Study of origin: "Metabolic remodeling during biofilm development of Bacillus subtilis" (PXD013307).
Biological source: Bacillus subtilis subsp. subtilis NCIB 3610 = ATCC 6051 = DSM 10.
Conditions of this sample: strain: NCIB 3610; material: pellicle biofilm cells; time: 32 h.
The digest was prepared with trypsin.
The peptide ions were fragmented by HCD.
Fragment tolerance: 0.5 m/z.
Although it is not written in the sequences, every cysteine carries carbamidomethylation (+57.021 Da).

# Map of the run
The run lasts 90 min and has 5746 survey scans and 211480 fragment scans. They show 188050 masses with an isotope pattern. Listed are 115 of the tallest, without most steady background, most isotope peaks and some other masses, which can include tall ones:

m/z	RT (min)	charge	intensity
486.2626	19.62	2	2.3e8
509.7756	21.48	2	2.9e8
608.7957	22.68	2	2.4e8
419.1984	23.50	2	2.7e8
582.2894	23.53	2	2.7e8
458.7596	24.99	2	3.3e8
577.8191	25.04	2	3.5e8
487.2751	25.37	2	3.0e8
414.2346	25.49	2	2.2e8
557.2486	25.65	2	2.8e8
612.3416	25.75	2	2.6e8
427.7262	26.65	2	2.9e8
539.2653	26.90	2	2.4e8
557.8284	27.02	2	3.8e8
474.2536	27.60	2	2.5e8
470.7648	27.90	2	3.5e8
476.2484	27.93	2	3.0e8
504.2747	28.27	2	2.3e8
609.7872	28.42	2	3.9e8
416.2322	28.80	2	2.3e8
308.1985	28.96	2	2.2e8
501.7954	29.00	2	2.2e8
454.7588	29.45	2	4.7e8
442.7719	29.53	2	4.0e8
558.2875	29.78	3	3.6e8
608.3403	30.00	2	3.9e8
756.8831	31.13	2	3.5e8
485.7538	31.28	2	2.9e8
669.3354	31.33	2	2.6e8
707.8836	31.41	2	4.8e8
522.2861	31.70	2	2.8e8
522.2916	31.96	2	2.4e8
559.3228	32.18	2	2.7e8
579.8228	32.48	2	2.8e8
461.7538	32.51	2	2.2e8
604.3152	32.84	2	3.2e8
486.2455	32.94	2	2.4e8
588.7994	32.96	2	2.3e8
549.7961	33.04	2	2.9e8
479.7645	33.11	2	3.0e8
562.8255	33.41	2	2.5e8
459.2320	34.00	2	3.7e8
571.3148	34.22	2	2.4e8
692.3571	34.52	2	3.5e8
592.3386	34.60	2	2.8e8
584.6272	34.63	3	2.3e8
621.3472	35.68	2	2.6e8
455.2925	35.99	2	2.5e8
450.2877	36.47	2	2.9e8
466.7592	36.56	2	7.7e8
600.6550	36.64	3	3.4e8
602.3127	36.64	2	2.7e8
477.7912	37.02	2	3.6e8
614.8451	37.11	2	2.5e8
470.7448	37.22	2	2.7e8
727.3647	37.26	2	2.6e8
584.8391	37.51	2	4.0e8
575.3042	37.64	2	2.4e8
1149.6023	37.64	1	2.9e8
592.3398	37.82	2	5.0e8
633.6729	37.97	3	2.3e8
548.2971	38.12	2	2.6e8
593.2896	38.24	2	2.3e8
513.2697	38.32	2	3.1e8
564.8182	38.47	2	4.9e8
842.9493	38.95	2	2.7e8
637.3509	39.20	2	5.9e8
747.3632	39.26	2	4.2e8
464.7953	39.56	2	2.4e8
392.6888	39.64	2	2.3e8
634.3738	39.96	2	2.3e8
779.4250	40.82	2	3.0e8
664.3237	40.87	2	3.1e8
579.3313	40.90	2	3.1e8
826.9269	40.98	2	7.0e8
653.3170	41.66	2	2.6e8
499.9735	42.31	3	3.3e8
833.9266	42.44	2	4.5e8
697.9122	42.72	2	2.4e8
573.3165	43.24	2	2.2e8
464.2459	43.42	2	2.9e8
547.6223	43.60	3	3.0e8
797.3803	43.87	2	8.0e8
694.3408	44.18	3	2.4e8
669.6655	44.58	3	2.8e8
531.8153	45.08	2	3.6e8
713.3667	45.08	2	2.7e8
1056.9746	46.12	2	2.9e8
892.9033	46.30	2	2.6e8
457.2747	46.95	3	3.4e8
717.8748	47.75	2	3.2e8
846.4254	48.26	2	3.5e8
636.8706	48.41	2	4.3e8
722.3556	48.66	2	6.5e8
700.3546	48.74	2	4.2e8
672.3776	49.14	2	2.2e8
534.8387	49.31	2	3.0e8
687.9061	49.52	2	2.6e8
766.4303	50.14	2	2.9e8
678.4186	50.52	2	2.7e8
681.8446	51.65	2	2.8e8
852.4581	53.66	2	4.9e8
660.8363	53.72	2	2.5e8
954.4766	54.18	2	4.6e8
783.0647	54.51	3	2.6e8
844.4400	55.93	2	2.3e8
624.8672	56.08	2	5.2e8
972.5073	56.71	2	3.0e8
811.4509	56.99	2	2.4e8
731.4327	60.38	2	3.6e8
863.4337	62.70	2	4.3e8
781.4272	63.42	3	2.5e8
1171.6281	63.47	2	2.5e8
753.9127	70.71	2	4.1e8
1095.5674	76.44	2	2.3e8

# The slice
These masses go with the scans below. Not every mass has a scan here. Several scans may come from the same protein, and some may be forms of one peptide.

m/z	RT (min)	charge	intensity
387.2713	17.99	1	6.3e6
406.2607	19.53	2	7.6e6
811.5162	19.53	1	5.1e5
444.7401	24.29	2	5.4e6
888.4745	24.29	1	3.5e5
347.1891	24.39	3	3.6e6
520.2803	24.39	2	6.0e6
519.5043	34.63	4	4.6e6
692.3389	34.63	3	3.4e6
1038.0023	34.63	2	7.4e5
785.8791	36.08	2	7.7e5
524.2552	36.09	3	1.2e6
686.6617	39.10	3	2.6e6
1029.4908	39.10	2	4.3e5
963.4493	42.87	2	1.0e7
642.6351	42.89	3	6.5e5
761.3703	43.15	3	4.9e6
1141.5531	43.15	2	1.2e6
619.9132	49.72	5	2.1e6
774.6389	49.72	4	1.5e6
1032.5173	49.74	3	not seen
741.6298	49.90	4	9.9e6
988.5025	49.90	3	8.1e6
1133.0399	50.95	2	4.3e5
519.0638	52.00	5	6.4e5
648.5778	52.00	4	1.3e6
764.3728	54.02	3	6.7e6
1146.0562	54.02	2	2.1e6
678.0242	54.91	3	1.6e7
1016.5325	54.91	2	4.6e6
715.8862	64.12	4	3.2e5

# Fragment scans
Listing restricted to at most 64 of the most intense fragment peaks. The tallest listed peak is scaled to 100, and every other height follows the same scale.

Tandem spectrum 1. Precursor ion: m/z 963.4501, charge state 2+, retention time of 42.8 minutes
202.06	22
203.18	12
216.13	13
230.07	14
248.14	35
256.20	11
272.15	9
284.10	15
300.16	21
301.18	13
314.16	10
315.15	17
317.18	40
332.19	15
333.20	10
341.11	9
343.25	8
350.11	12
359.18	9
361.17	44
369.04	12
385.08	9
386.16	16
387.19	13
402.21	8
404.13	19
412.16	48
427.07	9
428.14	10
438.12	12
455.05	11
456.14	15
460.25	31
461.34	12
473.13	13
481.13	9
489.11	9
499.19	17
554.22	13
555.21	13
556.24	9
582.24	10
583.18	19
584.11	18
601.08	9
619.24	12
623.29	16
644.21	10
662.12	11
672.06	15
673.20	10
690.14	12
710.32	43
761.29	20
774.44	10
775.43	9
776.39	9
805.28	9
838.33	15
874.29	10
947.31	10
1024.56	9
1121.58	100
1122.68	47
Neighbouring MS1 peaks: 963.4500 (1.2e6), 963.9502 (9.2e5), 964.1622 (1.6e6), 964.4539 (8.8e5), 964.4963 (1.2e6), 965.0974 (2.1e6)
Rank 1: SNDSSQADPWQSYVLTK
Estimated probability: 0.99
Also possible: none
Protein: Asparagine synthetase [glutamine-hydrolyzing] 2 (asnH, P42113)
Identified fragments:
mz,ion
202.06,b2
230.07,y2-H2O
248.14,y2
317.18,b3
361.17,y3
386.16,b4-H2O
404.13,b4
460.25,y4
461.34,y4 M+1
473.13,b5-H2O
619.24,b6
623.29,y5
690.14,b7
710.32,y6
805.28,b8
838.33,y7
1024.56,y8
1121.58,y9
1122.68,y9 M+1

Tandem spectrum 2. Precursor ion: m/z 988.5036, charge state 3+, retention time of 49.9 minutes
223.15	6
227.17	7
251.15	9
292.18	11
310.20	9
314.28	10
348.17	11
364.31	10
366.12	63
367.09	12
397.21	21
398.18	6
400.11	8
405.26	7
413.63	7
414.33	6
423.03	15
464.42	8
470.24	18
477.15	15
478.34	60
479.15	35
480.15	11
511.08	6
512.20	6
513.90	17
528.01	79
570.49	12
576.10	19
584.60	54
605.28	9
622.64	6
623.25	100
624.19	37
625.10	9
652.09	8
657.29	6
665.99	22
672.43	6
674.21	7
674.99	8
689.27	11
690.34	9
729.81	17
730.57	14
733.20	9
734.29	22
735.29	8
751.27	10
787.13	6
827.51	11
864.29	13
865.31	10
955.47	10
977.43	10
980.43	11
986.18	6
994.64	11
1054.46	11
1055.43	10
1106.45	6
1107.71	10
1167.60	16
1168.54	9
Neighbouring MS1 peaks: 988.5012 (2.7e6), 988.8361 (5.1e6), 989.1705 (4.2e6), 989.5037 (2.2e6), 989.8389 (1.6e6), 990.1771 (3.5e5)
Rank 1: DLHLPNHQVLYQLGNDELLQPESYK
Estimated probability: 0.99
Also possible: none
Protein: Asparagine synthetase [glutamine-hydrolyzing] 2 (asnH, P42113)
Identified fragments:
mz,ion
292.18,y2-H2O
310.20,y2
348.17,b3-H2O
366.12,b3
367.09,b3 M+1
397.21,y3
398.18,y3 M+1
414.33,b7 2+
478.34,b8 2+
528.01,b9 2+
584.60,b10 2+
605.28,y5-H2O
623.25,y5
624.19,y5 M+1
665.99,b11 2+
672.43,b6-H2O
729.81,b12 2+
734.29,y6-NH3
735.29,y6-NH3 M+1
751.27,y6
827.51,b7
864.29,y7
955.47,b8 or y16 2+
977.43,y8
1054.46,b9
1106.45,y9
1167.60,b10
1168.54,b10 M+1

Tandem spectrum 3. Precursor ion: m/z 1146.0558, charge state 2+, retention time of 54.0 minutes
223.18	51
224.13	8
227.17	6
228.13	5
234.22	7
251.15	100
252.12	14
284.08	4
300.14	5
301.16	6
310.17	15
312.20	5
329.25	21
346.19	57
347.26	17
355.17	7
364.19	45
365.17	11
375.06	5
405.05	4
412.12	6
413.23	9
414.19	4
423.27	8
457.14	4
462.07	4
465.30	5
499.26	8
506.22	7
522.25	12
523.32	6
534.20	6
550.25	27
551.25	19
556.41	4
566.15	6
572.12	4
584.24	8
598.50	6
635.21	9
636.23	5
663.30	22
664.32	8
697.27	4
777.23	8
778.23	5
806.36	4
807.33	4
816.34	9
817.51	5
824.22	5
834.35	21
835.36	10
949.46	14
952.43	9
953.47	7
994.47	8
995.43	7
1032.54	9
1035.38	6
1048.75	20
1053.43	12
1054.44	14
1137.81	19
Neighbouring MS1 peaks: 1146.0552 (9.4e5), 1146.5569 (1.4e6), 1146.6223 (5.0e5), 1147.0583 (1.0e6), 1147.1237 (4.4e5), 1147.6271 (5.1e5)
Rank 1: HLLWICETPFCGPEQLYK
Estimated probability: 0.99
Also possible: none
Protein: Asparagine synthetase [glutamine-hydrolyzing] 2 (asnH, P42113)
Identified fragments:
mz,ion
223.18,a2
251.15,b2
310.17,y2
346.19,b3-H2O
364.19,b3
365.17,b3 M+1
423.27,y3
522.25,a4
534.20,y4-NH3
550.25,b4
551.25,y4
663.30,b5
664.32,b5 M+1
777.23,y6
778.23,y6 M+1
816.34,y7-H2O
817.51,y7-H2O M+1
834.35,y7
835.36,y7 M+1
952.43,b7
994.47,y8
1035.38,b8-H2O
1053.43,b8

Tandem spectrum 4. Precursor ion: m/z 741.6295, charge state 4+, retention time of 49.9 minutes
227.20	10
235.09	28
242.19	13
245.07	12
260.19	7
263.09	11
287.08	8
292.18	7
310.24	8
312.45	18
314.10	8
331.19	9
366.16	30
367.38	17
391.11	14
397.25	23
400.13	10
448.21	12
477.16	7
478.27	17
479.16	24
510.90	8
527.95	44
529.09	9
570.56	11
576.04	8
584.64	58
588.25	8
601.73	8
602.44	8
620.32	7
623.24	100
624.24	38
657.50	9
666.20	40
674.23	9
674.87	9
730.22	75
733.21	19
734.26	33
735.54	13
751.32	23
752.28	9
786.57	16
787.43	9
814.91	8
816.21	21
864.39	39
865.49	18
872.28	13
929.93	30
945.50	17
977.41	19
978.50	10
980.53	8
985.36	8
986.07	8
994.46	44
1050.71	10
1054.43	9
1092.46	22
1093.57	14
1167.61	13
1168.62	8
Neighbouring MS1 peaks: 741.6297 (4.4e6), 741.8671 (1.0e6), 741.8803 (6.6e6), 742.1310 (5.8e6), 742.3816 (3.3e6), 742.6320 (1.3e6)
The same neutral mass as scan 2, in a different charge state and at about the same time. Shared peaks include that scan's b11 2+, b12 2+, y2, y3, y5, y6, y7 and y8.
Rank 1: DLHLPNHQVLYQLGNDELLQPESYK
Estimated probability: 0.99
Also possible: none
Protein: Asparagine synthetase [glutamine-hydrolyzing] 2 (asnH, P42113)
Identified fragments:
mz,ion
292.18,y2-H2O
310.24,y2
366.16,b3
397.25,y3
478.27,b8 2+
479.16,b4
527.95,b9 2+
584.64,b10 2+
623.24,y5
624.24,y5 M+1
666.20,b11 2+
730.22,b12 2+
734.26,y6-NH3
751.32,y6
752.28,y6 M+1
786.57,b13 2+
814.91,b14 2+
864.39,y7
865.49,y7 M+1
929.93,b16 2+
977.41,y8
978.50,y8 M+1
994.46,b17 2+
1050.71,b18 2+
1054.43,b9
1167.61,b10
1168.62,b10 M+1

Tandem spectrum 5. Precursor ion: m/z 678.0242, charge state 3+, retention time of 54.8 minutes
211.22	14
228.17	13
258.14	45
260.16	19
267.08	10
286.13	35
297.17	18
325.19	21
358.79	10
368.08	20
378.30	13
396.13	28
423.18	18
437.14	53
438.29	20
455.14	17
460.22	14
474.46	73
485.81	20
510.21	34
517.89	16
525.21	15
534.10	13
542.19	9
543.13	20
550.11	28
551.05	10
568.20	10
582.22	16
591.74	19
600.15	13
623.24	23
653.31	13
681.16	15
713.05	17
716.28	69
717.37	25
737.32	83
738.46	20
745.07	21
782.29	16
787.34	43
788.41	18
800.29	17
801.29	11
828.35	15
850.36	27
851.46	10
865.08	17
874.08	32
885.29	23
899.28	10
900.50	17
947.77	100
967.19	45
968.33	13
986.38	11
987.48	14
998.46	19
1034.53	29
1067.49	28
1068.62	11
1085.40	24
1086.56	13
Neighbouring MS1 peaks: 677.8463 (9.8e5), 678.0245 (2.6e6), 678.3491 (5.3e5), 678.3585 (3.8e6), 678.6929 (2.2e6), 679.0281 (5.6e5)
Rank 1: VWEEHFGLSPINLSYLK
Estimated probability: 0.99
Also possible: none
Protein: Asparagine synthetase [glutamine-hydrolyzing] 2 (asnH, P42113)
Identified fragments:
mz,ion
258.14,a2
260.16,y2
286.13,b2
423.18,y3
474.46,y8 2+
510.21,y4
517.89,y9 2+
543.13,b9 2+
591.74,b10 2+
623.24,y5
681.16,b5
737.32,y6
738.46,y6 M+1
745.07,y13 2+
800.29,a6 or y14-H2O 2+
828.35,b6
850.36,y7
851.46,y7 M+1
874.08,y15 2+
885.29,b7
967.19,y16 2+
998.46,b8
1034.53,y9
1085.40,b9
1086.56,b9 M+1

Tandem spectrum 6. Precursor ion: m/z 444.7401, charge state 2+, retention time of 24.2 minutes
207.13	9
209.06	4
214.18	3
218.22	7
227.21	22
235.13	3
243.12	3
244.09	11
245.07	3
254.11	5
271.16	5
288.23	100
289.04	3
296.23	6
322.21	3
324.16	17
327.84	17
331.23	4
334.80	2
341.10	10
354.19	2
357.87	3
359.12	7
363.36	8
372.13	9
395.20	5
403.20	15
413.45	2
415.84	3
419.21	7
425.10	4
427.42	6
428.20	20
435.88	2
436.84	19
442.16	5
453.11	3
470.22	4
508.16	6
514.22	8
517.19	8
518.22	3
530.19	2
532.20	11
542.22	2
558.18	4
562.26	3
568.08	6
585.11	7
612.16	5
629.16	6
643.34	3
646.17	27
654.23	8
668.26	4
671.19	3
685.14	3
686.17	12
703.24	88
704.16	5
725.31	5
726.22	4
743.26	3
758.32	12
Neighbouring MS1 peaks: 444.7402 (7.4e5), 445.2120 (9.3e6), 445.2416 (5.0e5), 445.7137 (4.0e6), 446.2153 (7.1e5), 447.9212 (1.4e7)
Rank 1: YAHWLAK
Estimated probability: 0.90
Also possible: none
Protein: Asparagine synthetase [glutamine-hydrolyzing] 2 (asnH, P42113)
Identified fragments:
mz,ion
207.13,a2
218.22,y2
235.13,b2
327.84,y5 2+
331.23,y3
354.19,b3-H2O
372.13,b3
517.19,y4
518.22,y4 M+1
558.18,b4
654.23,y5
671.19,b5

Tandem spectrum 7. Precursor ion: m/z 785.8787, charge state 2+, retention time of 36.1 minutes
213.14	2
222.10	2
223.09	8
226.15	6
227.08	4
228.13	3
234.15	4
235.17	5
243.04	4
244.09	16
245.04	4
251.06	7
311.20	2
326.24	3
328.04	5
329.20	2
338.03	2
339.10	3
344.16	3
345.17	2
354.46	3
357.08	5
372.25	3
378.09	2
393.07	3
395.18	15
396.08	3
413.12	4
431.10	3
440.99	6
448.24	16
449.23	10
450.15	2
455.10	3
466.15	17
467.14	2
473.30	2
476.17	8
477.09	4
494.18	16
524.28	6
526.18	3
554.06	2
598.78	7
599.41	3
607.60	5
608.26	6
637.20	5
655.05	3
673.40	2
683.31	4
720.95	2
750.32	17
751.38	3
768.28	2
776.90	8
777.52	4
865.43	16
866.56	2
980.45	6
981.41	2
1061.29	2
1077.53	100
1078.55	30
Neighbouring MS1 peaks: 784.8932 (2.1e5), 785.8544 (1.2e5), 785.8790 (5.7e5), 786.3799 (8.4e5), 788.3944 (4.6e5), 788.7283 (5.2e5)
Rank 1: ENLHPDDLIEGYR
Estimated probability: 0.99
Also possible: none
Protein: Asparagine synthetase [glutamine-hydrolyzing] 2 (asnH, P42113)
Identified fragments:
mz,ion
226.15,b2-H2O
244.09,b2
339.10,b3-H2O
357.08,b3
395.18,y3
396.08,y3 M+1
466.15,a4
476.17,b4-H2O
494.18,b4
524.28,y4
750.32,y6
751.38,y6 M+1
776.90,p-H2O 2+
865.43,y7
866.56,y7 M+1
980.45,y8
981.41,y8 M+1
1077.53,y9
1078.55,y9 M+1

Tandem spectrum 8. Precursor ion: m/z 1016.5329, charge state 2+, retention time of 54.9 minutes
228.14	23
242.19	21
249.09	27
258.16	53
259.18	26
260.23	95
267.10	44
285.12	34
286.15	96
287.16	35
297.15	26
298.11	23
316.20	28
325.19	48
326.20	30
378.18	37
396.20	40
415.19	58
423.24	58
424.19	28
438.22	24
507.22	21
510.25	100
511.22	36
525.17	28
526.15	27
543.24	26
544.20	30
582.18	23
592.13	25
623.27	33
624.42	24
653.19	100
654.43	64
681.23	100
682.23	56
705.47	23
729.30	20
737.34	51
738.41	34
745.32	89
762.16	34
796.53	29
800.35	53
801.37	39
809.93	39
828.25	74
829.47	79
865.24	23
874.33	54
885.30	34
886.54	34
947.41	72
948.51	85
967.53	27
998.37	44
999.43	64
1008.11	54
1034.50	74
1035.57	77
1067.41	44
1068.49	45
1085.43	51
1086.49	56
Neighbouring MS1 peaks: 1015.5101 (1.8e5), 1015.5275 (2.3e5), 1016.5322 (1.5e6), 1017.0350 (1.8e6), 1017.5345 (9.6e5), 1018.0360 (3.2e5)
The same neutral mass as scan 5, at another charge and at about the same time. Recurring here: scan 5's b9, b9 2+, y2, y3, y4, y5, y6 and y9.
Rank 1: VWEEHFGLSPINLSYLK
Estimated probability: 0.99
Also possible: none
Protein: Asparagine synthetase [glutamine-hydrolyzing] 2 (asnH, P42113)
Identified fragments:
mz,ion
242.19,y2-H2O
258.16,a2
260.23,y2
286.15,b2
415.19,b3
423.24,y3
510.25,y4
511.22,y4 M+1
543.24,b9 2+
544.20,b4
623.27,y5
681.23,b5
682.23,b5 M+1
705.47,b12 2+
737.34,y6
828.25,b6
885.30,b7
947.41,y8
998.37,b8
1034.50,y9
1067.41,b9-H2O
1085.43,b9

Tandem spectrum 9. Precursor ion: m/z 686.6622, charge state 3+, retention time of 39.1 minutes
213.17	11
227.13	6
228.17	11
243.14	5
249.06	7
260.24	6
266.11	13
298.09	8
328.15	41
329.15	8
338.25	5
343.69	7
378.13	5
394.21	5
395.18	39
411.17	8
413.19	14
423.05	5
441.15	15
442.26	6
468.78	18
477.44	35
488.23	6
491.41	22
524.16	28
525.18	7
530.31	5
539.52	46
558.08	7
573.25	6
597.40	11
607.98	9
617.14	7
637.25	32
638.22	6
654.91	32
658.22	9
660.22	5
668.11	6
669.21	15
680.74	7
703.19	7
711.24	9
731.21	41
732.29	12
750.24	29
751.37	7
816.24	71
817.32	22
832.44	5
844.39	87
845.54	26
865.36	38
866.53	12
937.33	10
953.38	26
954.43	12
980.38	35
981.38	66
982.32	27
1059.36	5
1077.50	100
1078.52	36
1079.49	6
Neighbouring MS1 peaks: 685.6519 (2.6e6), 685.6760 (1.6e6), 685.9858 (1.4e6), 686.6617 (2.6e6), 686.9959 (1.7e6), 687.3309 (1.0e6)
Compared with scan 7, the neutral mass is about 487.22 Da heavier. The peaks in common include scan 7's y3, y4, y6, y7, y8 and y9. Shifted by that mass: that scan's b2 to 731.21 (b6 here), b3 to 844.39 (b7 here), b4 to 981.38 (b8 here).
Rank 1: [Gln->pyro-Glu]-QGYRENLHPDDLIEGYR
Estimated probability: 0.99
Also possible: none
Protein: Asparagine synthetase [glutamine-hydrolyzing] 2 (asnH, P42113)
Identified fragments:
mz,ion
338.25,y2
378.13,y3-NH3
395.18,y3
488.23,b4
491.41,b8 2+
524.16,y4
525.18,y4 M+1
530.31,y9-H2O 2+
539.52,y9 2+ or b9 2+
597.40,b10 2+
607.98,y10 2+
617.14,b5
637.25,y5
638.22,y5 M+1
654.91,b11 2+
711.24,b12 2+
731.21,b6
750.24,y6
751.37,y6 M+1
832.44,b14 2+
844.39,b7
845.54,b7 M+1
865.36,y7
866.53,y7 M+1
980.38,y8
981.38,b8
982.32,b8 M+1
1077.50,y9
1078.52,y9 M+1

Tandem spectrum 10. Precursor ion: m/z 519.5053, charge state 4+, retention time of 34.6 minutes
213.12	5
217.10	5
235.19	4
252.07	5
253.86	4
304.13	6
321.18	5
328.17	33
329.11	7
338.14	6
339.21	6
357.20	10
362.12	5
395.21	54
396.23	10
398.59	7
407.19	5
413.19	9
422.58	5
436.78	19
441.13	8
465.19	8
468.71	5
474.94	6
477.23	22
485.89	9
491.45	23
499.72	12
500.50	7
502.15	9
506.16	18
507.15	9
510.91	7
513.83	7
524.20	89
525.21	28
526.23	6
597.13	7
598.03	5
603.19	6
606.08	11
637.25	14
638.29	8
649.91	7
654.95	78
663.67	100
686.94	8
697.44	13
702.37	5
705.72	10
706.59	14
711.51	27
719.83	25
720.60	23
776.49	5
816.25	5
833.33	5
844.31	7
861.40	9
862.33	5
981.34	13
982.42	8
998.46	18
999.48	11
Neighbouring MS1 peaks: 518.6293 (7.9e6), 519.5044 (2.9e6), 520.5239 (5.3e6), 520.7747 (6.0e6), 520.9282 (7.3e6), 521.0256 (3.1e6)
Against scan 9, the neutral mass is about 17.03 Da heavier. Recurring here: scan 9's y2, y3, y4 and y5. Moved by the same mass, divided by the ion's charge: that scan's b7 to 861.40, b8 to 998.46, b8 2+ to 499.72, b10 2+ to 606.08, b11 2+ to 663.67.
Rank 1: QGYRENLHPDDLIEGYR
Estimated probability: 0.99
Also possible: none
Protein: Asparagine synthetase [glutamine-hydrolyzing] 2 (asnH, P42113)
Identified fragments:
mz,ion
338.14,y2
395.21,y3
396.23,y3 M+1
477.23,a4
499.72,b8 2+
506.16,y4-H2O
524.20,y4
525.21,y4 M+1
606.08,b10 2+
637.25,y5
638.29,y5 M+1
663.67,b11 2+
719.83,b12 2+
776.49,b13 2+
844.31,b7-NH3
861.40,b7
862.33,b7 M+1
998.46,b8
999.48,b8 M+1

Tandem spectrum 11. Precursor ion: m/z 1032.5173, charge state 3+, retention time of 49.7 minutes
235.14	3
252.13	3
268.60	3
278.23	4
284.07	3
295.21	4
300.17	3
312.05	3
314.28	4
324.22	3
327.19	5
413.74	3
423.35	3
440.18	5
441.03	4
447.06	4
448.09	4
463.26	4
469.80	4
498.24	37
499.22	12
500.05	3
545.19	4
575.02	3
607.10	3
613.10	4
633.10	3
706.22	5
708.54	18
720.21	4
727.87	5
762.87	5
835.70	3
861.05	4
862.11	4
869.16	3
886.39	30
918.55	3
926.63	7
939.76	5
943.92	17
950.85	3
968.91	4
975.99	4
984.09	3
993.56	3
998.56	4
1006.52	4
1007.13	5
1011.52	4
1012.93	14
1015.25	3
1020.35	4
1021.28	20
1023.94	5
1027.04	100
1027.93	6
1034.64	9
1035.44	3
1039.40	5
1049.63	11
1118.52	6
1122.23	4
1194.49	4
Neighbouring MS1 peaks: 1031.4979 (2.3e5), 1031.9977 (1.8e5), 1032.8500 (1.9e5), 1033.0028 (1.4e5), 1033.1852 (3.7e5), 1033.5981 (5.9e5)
Rank 1: QGYRENLHPDDLIEGYRELLADSVHR
Estimated probability: 0.90
Also possible: none
Protein: Asparagine synthetase [glutamine-hydrolyzing] 2 (asnH, P42113)
Identified fragments:
mz,ion
312.05,y2
498.24,y4
499.22,y4 M+1
708.54,y12 2+
886.39,y15 2+
943.92,y16 2+
998.56,b8
1049.63,y18 2+

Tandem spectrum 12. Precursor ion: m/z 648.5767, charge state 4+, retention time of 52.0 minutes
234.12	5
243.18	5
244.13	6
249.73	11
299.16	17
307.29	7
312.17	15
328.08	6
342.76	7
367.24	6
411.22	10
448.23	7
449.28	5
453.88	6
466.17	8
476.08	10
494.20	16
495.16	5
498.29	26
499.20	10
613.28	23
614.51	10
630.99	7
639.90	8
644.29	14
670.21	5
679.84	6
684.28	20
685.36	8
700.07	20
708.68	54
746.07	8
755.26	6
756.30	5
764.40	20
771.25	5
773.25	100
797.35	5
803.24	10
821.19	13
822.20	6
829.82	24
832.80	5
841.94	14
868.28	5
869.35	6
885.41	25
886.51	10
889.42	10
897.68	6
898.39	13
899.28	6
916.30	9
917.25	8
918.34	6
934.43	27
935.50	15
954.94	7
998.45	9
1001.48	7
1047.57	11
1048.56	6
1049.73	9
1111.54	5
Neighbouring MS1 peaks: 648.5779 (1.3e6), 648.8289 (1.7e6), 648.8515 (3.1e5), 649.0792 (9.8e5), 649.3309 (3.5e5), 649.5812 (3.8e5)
Relative to scan 11, this peptide measures about 504.25 Da lighter. Shared peaks include scan 11's y2, y4, y12 2+ and y18 2+. Moved by the same mass: scan 11's b8 to 494.20 (b4 here).
Rank 1: ENLHPDDLIEGYRELLADSVHR
Estimated probability: 0.99
Also possible: none
Protein: Asparagine synthetase [glutamine-hydrolyzing] 2 (asnH, P42113)
Identified fragments:
mz,ion
244.13,b2
249.73,y4 2+
307.29,y5 2+
312.17,y2
342.76,y6 2+
411.22,y3
466.17,a4
494.20,b4
495.16,b4 M+1
498.29,y4
499.20,y4 M+1
613.28,y5
644.29,p-H2O 4+
679.84,y11 2+
684.28,y6
685.36,y6 M+1
700.07,y18 3+ or y12-NH3 2+
708.68,y12 2+
746.07,y19 3+
773.25,y13 2+
797.35,y7
803.24,b7-H2O
829.82,y14 2+
889.42,b15-NH3 2+ or b15-H2O 2+
898.39,b15 2+
916.30,b8-H2O
934.43,b8
935.50,b8 M+1
1047.57,b9 or b18 2+
1049.73,y18 2+

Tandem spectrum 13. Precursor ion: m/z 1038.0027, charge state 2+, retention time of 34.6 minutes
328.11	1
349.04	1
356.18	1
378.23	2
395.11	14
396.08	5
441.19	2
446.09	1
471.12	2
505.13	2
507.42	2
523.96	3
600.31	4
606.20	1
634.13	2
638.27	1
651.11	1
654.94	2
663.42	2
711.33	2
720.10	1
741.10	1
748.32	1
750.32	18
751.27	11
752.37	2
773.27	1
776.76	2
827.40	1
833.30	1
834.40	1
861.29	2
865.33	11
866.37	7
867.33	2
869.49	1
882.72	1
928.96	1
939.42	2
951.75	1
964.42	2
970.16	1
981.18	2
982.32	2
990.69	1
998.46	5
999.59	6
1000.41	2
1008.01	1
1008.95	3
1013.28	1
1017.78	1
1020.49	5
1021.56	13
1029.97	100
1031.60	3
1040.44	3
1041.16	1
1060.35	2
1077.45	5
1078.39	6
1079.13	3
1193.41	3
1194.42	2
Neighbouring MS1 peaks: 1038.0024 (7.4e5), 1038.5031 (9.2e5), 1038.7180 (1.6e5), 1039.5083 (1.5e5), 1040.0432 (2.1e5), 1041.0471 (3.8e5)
Same neutral mass as scan 10, in a different charge state and at about the same time. Recurring here: scan 10's b7, b8 and y3.
Rank 1: QGYRENLHPDDLIEGYR
Estimated probability: 0.99
Also possible: none
Protein: Asparagine synthetase [glutamine-hydrolyzing] 2 (asnH, P42113)
Identified fragments:
mz,ion
395.11,y3
396.08,y3 M+1
634.13,b5
750.32,y6
751.27,y6 M+1
861.29,b7
865.33,y7
866.37,y7 M+1
998.46,b8
1029.97,p-NH3 2+
1078.39,b9-NH3
1193.41,b10-NH3
1194.42,b10-NH3 M+1

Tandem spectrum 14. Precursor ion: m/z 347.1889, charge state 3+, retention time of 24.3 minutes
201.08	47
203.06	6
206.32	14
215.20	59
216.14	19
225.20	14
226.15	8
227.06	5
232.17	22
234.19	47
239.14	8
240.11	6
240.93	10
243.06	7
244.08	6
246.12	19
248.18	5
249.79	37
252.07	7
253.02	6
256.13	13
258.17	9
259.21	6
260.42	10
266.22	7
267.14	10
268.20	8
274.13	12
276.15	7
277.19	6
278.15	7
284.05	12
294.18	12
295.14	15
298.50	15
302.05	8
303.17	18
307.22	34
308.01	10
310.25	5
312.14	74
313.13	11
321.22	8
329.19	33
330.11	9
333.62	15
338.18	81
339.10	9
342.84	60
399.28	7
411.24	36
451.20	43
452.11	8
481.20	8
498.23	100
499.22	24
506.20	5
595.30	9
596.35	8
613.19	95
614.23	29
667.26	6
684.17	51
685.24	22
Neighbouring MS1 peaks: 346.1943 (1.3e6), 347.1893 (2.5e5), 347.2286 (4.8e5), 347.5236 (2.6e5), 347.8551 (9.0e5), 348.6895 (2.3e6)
Compared with scan 12, the neutral mass is about 1551.73 Da lighter. Recurring here: scan 12's y2, y3, y4, y4 2+, y5, y5 2+, y6 and y6 2+.
Rank 1: ELLADSVHR
Estimated probability: 0.99
Also possible: none
Protein: Asparagine synthetase [glutamine-hydrolyzing] 2 (asnH, P42113)
Identified fragments:
mz,ion
206.32,y3 2+
215.20,a2
243.06,b2
249.79,y4 2+
295.14,y2-NH3
307.22,y5 2+
312.14,y2
338.18,b3-H2O
342.84,y6 2+
411.24,y3
481.20,y4-NH3
498.23,y4
499.22,y4 M+1
595.30,y5-H2O
613.19,y5
614.23,y5 M+1
667.26,y6-NH3
684.17,y6
685.24,y6 M+1

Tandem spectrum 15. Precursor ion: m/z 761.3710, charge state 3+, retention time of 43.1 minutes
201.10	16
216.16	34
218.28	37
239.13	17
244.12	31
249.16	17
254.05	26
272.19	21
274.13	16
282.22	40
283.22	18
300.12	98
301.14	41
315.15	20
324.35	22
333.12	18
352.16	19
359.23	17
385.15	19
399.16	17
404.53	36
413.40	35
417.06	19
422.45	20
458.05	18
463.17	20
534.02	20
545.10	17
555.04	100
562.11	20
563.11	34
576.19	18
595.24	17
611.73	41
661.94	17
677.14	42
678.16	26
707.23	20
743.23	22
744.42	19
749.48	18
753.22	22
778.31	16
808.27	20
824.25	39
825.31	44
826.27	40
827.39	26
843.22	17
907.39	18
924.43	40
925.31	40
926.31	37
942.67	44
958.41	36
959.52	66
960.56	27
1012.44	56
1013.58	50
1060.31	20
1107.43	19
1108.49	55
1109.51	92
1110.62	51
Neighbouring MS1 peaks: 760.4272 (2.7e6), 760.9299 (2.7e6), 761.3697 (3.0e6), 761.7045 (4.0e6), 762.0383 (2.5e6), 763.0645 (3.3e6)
Rank 1: QDLHTFTVLSQSTFTNEDAK
Estimated probability: 0.99
Also possible: none
Protein: Asparagine synthetase [glutamine-hydrolyzing] 2 (asnH, P42113)
Identified fragments:
mz,ion
201.10,y2-NH3
216.16,a2
218.28,y2
244.12,b2
315.15,y3-H2O
333.12,y3
422.45,b7 2+
576.19,y5
595.24,b5
661.94,y12-H2O 2+
677.14,y6
824.25,y7
825.31,b7-H2O
843.22,b7
907.39,y8-H2O
924.43,b8-H2O
1012.44,y9

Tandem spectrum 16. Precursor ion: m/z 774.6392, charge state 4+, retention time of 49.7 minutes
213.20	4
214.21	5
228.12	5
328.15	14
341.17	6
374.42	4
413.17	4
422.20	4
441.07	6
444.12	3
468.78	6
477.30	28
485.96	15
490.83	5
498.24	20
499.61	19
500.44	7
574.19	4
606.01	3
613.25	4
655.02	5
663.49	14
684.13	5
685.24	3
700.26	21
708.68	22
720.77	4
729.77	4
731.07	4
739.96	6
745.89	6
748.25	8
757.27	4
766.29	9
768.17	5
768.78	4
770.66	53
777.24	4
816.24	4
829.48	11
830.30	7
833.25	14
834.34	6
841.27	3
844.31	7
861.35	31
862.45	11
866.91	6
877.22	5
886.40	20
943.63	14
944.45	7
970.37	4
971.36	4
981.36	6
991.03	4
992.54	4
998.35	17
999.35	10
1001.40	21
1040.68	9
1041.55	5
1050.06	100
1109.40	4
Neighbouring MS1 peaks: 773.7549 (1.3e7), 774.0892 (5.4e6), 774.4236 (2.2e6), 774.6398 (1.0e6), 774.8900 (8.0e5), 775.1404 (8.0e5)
Same neutral mass as scan 11, in a different charge state and at about the same time. The peaks in common include scan 11's b8, y4, y12 2+, y15 2+ and y16 2+.
Rank 1: QGYRENLHPDDLIEGYRELLADSVHR
Estimated probability: 0.99
Also possible: none
Protein: Asparagine synthetase [glutamine-hydrolyzing] 2 (asnH, P42113)
Identified fragments:
mz,ion
498.24,y4
499.61,b8 2+
613.25,y5
663.49,b11 2+
684.13,y6
700.26,y18 3+
708.68,y12 2+
748.25,b6
829.48,y14 2+
844.31,b7-NH3
861.35,b7
862.45,b7 M+1
886.40,y15 2+
943.63,y16 2+
981.36,b8-NH3
998.35,b8
999.35,b8 M+1
1001.40,y17 2+
1040.68,y18-H2O 2+

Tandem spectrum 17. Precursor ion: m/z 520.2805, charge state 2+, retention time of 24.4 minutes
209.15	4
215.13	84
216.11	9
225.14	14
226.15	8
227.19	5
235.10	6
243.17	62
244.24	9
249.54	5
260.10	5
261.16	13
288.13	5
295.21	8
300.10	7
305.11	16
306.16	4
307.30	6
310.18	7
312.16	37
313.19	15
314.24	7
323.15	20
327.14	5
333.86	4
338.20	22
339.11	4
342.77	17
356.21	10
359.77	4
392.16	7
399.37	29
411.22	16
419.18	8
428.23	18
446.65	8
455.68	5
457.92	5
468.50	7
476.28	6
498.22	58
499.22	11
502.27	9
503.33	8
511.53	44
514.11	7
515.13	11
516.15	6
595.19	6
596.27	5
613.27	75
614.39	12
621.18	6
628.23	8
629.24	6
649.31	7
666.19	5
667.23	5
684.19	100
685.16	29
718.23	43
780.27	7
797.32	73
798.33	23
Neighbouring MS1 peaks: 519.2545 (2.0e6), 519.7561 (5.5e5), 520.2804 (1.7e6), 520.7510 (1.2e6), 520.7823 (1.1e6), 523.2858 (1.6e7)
Same neutral mass as scan 14, at another charge and at about the same time. The peaks in common include that scan's b2, y2, y3, y4, y5, y6 and y6 2+.
Rank 1: ELLADSVHR
Estimated probability: 0.99
Also possible: none
Protein: Asparagine synthetase [glutamine-hydrolyzing] 2 (asnH, P42113)
Identified fragments:
mz,ion
215.13,a2
225.14,b2-H2O
243.17,b2
295.21,y2-NH3
312.16,y2
338.20,b3-H2O
342.77,y6 2+
356.21,b3
399.37,y7 2+
411.22,y3
455.68,y8 2+
498.22,y4
499.22,y4 M+1
511.53,p-H2O 2+
595.19,y5-H2O
613.27,y5
614.39,y5 M+1
684.19,y6
685.16,y6 M+1
797.32,y7
798.33,y7 M+1

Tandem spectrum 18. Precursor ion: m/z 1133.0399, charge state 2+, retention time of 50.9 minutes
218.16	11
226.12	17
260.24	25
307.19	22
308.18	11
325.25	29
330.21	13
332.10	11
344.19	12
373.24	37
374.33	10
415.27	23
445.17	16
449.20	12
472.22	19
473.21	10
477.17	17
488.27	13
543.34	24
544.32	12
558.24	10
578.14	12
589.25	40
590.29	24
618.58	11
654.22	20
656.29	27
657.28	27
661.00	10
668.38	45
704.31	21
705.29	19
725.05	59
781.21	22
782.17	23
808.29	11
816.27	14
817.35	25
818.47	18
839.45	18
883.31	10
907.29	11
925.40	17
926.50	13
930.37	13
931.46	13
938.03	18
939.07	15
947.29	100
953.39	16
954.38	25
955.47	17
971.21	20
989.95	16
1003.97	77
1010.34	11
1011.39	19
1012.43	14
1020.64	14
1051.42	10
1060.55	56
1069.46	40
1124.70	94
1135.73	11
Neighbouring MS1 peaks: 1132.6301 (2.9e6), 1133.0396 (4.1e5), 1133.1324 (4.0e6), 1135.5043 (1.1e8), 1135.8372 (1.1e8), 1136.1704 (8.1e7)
Rank 1: [Gln->pyro-Glu]-QDLHTFTVLSQSTFTNEDAK
Estimated probability: 0.90
Also possible: none
Protein: Asparagine synthetase [glutamine-hydrolyzing] 2 (asnH, P42113)
Identified fragments:
mz,ion
218.16,y2
445.17,y4-NH3
449.20,a4
477.17,b4
558.24,y5-H2O
578.14,b5
725.05,b6
808.29,b7-H2O
907.29,b8-H2O or y8-H2O
925.40,y8 or b8

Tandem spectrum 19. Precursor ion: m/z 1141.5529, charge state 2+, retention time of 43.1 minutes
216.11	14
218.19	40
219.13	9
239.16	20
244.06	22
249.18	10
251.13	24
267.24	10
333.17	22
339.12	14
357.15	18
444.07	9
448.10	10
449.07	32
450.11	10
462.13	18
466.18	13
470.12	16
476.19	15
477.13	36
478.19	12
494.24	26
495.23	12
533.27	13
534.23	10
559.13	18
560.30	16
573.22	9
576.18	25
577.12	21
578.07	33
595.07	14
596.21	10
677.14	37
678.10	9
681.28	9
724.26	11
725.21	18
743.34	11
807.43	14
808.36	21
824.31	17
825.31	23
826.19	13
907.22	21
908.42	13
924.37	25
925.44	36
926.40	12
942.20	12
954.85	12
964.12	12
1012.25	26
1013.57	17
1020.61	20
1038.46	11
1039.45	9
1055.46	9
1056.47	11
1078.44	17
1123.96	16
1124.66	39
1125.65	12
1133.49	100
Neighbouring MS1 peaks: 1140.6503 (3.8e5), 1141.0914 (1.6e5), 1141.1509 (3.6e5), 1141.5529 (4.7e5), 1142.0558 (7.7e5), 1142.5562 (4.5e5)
Same neutral mass as scan 15, at another charge and at about the same time. Shared peaks include that scan's b2, y2, y3, y5, y6 and y7.
Rank 1: QDLHTFTVLSQSTFTNEDAK
Estimated probability: 0.99
Also possible: none
Protein: Asparagine synthetase [glutamine-hydrolyzing] 2 (asnH, P42113)
Identified fragments:
mz,ion
216.11,a2
218.19,y2
244.06,b2
333.17,y3
339.12,b3-H2O
357.15,b3
462.13,y4
466.18,a4
476.19,b4-H2O
477.13,b4-NH3
478.19,b4-NH3 M+1
494.24,b4
576.18,y5
677.14,y6
678.10,y6 M+1
724.26,b6-H2O
725.21,b6-NH3
824.31,y7
825.31,b7-H2O
826.19,b7-H2O M+1
924.37,b8-H2O
925.44,y8
926.40,y8 M+1
1038.46,b9-NH3
1039.45,b9-NH3 M+1
1055.46,b9
1133.49,p-NH3 2+

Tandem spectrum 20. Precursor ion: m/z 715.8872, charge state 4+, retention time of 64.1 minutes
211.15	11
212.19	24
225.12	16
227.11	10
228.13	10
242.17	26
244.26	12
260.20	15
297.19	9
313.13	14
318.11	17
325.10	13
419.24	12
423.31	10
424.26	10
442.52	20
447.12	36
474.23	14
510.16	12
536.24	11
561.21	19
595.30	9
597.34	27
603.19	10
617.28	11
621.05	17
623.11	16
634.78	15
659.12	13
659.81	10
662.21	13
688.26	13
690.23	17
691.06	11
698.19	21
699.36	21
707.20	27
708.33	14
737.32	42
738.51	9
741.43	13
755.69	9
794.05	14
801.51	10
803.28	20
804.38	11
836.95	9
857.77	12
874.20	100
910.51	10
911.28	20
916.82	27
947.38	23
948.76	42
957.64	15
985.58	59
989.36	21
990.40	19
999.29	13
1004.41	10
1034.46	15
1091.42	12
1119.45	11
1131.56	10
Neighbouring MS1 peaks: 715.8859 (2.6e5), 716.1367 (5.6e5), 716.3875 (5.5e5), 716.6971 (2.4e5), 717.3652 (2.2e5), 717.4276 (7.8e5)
Relative to scan 8, this peptide measures about 828.47 Da heavier. Recurring here: scan 8's y2, y3, y4, y5, y6, y8 and y9. Shifted by that mass, divided by the ion's charge: that scan's b9 2+ to 957.64 (b16 2+ here), b12 2+ to 1119.45 (b19 2+ here).
Rank 1: LQGNIFRVWEEHFGLSPINLSYLK
Estimated probability: 0.99
Also possible: none
Protein: Asparagine synthetase [glutamine-hydrolyzing] 2 (asnH, P42113)
Identified fragments:
mz,ion
212.19,y3 2+
242.17,b2 or y2-H2O
260.20,y2
423.31,y3
510.16,y4
623.11,y5
737.32,y6
738.51,y6 M+1
755.69,b12 2+
874.20,y15 2+
910.51,b8-H2O or y23-H2O 3+
947.38,y8
948.76,b16-H2O 2+ or b16-NH3 2+
957.64,b16 2+
1034.46,y9
1119.45,b19 2+

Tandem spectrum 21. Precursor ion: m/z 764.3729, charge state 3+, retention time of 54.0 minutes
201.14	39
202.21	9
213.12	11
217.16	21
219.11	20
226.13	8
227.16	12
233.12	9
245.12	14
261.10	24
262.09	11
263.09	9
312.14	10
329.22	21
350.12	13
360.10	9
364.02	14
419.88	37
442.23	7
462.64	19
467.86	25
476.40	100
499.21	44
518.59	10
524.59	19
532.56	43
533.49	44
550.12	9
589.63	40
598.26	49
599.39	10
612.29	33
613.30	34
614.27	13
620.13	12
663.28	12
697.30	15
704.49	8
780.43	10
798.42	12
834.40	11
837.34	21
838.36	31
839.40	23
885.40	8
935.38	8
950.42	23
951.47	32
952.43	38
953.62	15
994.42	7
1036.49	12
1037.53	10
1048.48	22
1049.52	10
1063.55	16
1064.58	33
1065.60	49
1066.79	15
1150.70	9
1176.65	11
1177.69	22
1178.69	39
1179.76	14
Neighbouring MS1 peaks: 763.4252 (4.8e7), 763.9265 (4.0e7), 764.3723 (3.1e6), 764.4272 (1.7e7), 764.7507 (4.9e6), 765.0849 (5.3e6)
The same neutral mass as scan 3, in a different charge state and at about the same time. The peaks in common include that scan's b4, b7, y7 and y8.
Rank 1: HLLWICETPFCGPEQLYK
Estimated probability: 0.95
Also possible: none
Protein: Asparagine synthetase [glutamine-hydrolyzing] 2 (asnH, P42113)
Identified fragments:
mz,ion
233.12,b2-H2O
550.12,b4
620.13,y10 2+
663.28,b5 or y5-NH3
834.40,y7
952.43,b7
953.62,b7 M+1
994.42,y8
1150.70,b9

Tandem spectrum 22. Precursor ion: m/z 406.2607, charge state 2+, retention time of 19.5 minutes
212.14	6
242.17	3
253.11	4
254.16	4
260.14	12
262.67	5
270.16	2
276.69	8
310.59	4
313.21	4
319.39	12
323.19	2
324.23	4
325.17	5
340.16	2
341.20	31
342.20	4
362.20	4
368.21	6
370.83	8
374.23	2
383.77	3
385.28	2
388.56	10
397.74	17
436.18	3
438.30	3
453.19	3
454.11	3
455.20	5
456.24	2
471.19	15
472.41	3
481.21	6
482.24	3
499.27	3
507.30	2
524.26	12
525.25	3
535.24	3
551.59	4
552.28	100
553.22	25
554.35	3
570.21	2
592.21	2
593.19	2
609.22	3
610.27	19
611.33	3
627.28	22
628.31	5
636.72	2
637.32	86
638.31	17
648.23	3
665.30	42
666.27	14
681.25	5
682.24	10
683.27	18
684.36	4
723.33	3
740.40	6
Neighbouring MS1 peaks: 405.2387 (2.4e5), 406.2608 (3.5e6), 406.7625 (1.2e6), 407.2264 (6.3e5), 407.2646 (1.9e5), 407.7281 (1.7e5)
Rank 1: AIRPNLK
Estimated probability: 0.99
Also possible: none
Protein: Asparagine synthetase [glutamine-hydrolyzing] 2 (asnH, P42113)
Identified fragments:
mz,ion
242.17,y2-H2O
260.14,y2
276.69,b5 2+
313.21,a3
323.19,b3-H2O
324.23,b3-NH3
341.20,b3
374.23,y3
438.30,b4
471.19,y4
524.26,a5
535.24,b5-NH3
552.28,b5
553.22,b5 M+1
610.27,y5-NH3
611.33,y5-NH3 M+1
627.28,y5
628.31,y5 M+1
637.32,a6
665.30,b6
666.27,b6 M+1
740.40,y6

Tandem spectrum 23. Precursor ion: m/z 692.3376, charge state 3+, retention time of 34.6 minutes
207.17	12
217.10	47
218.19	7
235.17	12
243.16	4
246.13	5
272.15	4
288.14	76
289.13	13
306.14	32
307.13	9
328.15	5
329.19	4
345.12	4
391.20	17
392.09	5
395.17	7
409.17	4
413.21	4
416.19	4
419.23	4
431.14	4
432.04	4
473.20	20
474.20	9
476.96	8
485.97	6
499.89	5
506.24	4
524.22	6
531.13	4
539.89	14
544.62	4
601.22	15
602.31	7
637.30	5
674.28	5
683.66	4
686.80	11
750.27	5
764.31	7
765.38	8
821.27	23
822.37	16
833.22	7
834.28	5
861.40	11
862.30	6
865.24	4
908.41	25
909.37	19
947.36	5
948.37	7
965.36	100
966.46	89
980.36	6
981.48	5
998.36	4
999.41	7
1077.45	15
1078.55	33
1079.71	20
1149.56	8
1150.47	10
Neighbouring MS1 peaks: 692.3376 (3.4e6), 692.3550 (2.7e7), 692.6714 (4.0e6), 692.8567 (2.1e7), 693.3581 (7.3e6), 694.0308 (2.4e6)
The same neutral mass as scan 13, in a different charge state and at about the same time. Shared peaks include scan 13's b7, b8, y3 and y6.
Rank 1: QGYRENLHPDDLIEGYR
Estimated probability: 0.99
Also possible: none
Protein: Asparagine synthetase [glutamine-hydrolyzing] 2 (asnH, P42113)
Identified fragments:
mz,ion
395.17,y3
499.89,b8 2+
506.24,y4-H2O
524.22,y4
637.30,y5
750.27,y6
861.40,b7
862.30,b7 M+1
998.36,b8
1077.45,y9

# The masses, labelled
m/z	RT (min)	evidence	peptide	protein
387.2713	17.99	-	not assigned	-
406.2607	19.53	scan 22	AIRPNLK	asnH
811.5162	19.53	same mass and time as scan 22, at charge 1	AIRPNLK	asnH
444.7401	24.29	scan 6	YAHWLAK	asnH
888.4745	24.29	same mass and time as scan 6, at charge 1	YAHWLAK	asnH
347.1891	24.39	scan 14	ELLADSVHR	asnH
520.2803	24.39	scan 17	ELLADSVHR	asnH
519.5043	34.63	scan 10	QGYRENLHPDDLIEGYR	asnH
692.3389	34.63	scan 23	QGYRENLHPDDLIEGYR	asnH
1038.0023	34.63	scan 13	QGYRENLHPDDLIEGYR	asnH
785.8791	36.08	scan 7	ENLHPDDLIEGYR	asnH
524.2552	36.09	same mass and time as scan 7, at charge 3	ENLHPDDLIEGYR	asnH
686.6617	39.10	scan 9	[Gln->pyro-Glu]-QGYRENLHPDDLIEGYR	asnH
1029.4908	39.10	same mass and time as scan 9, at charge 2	[Gln->pyro-Glu]-QGYRENLHPDDLIEGYR	asnH
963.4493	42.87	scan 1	SNDSSQADPWQSYVLTK	asnH
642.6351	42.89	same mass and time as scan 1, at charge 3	SNDSSQADPWQSYVLTK	asnH
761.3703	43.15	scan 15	QDLHTFTVLSQSTFTNEDAK	asnH
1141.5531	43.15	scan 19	QDLHTFTVLSQSTFTNEDAK	asnH
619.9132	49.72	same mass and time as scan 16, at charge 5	QGYRENLHPDDLIEGYRELLADSVHR	asnH
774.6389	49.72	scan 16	QGYRENLHPDDLIEGYRELLADSVHR	asnH
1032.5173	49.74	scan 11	QGYRENLHPDDLIEGYRELLADSVHR	asnH
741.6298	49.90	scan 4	DLHLPNHQVLYQLGNDELLQPESYK	asnH
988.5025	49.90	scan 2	DLHLPNHQVLYQLGNDELLQPESYK	asnH
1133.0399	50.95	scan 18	[Gln->pyro-Glu]-QDLHTFTVLSQSTFTNEDAK	asnH
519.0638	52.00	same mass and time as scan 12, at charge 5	ENLHPDDLIEGYRELLADSVHR	asnH
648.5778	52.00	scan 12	ENLHPDDLIEGYRELLADSVHR	asnH
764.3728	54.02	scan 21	HLLWICETPFCGPEQLYK	asnH
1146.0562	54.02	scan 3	HLLWICETPFCGPEQLYK	asnH
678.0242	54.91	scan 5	VWEEHFGLSPINLSYLK	asnH
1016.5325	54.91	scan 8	VWEEHFGLSPINLSYLK	asnH
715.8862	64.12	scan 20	LQGNIFRVWEEHFGLSPINLSYLK	asnH

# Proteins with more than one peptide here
- Scans 1, 2, 3, 4, 5, 6, 7, 8, 9, 10, 11, 12, 13, 14, 15, 16, 17, 18, 19, 20, 21, 22 and 23: 13 peptides of Asparagine synthetase [glutamine-hydrolyzing] 2 (asnH, P42113). These scans cover residues 237-262, 291-360, 369-375 and 420-460 of its 747 residues.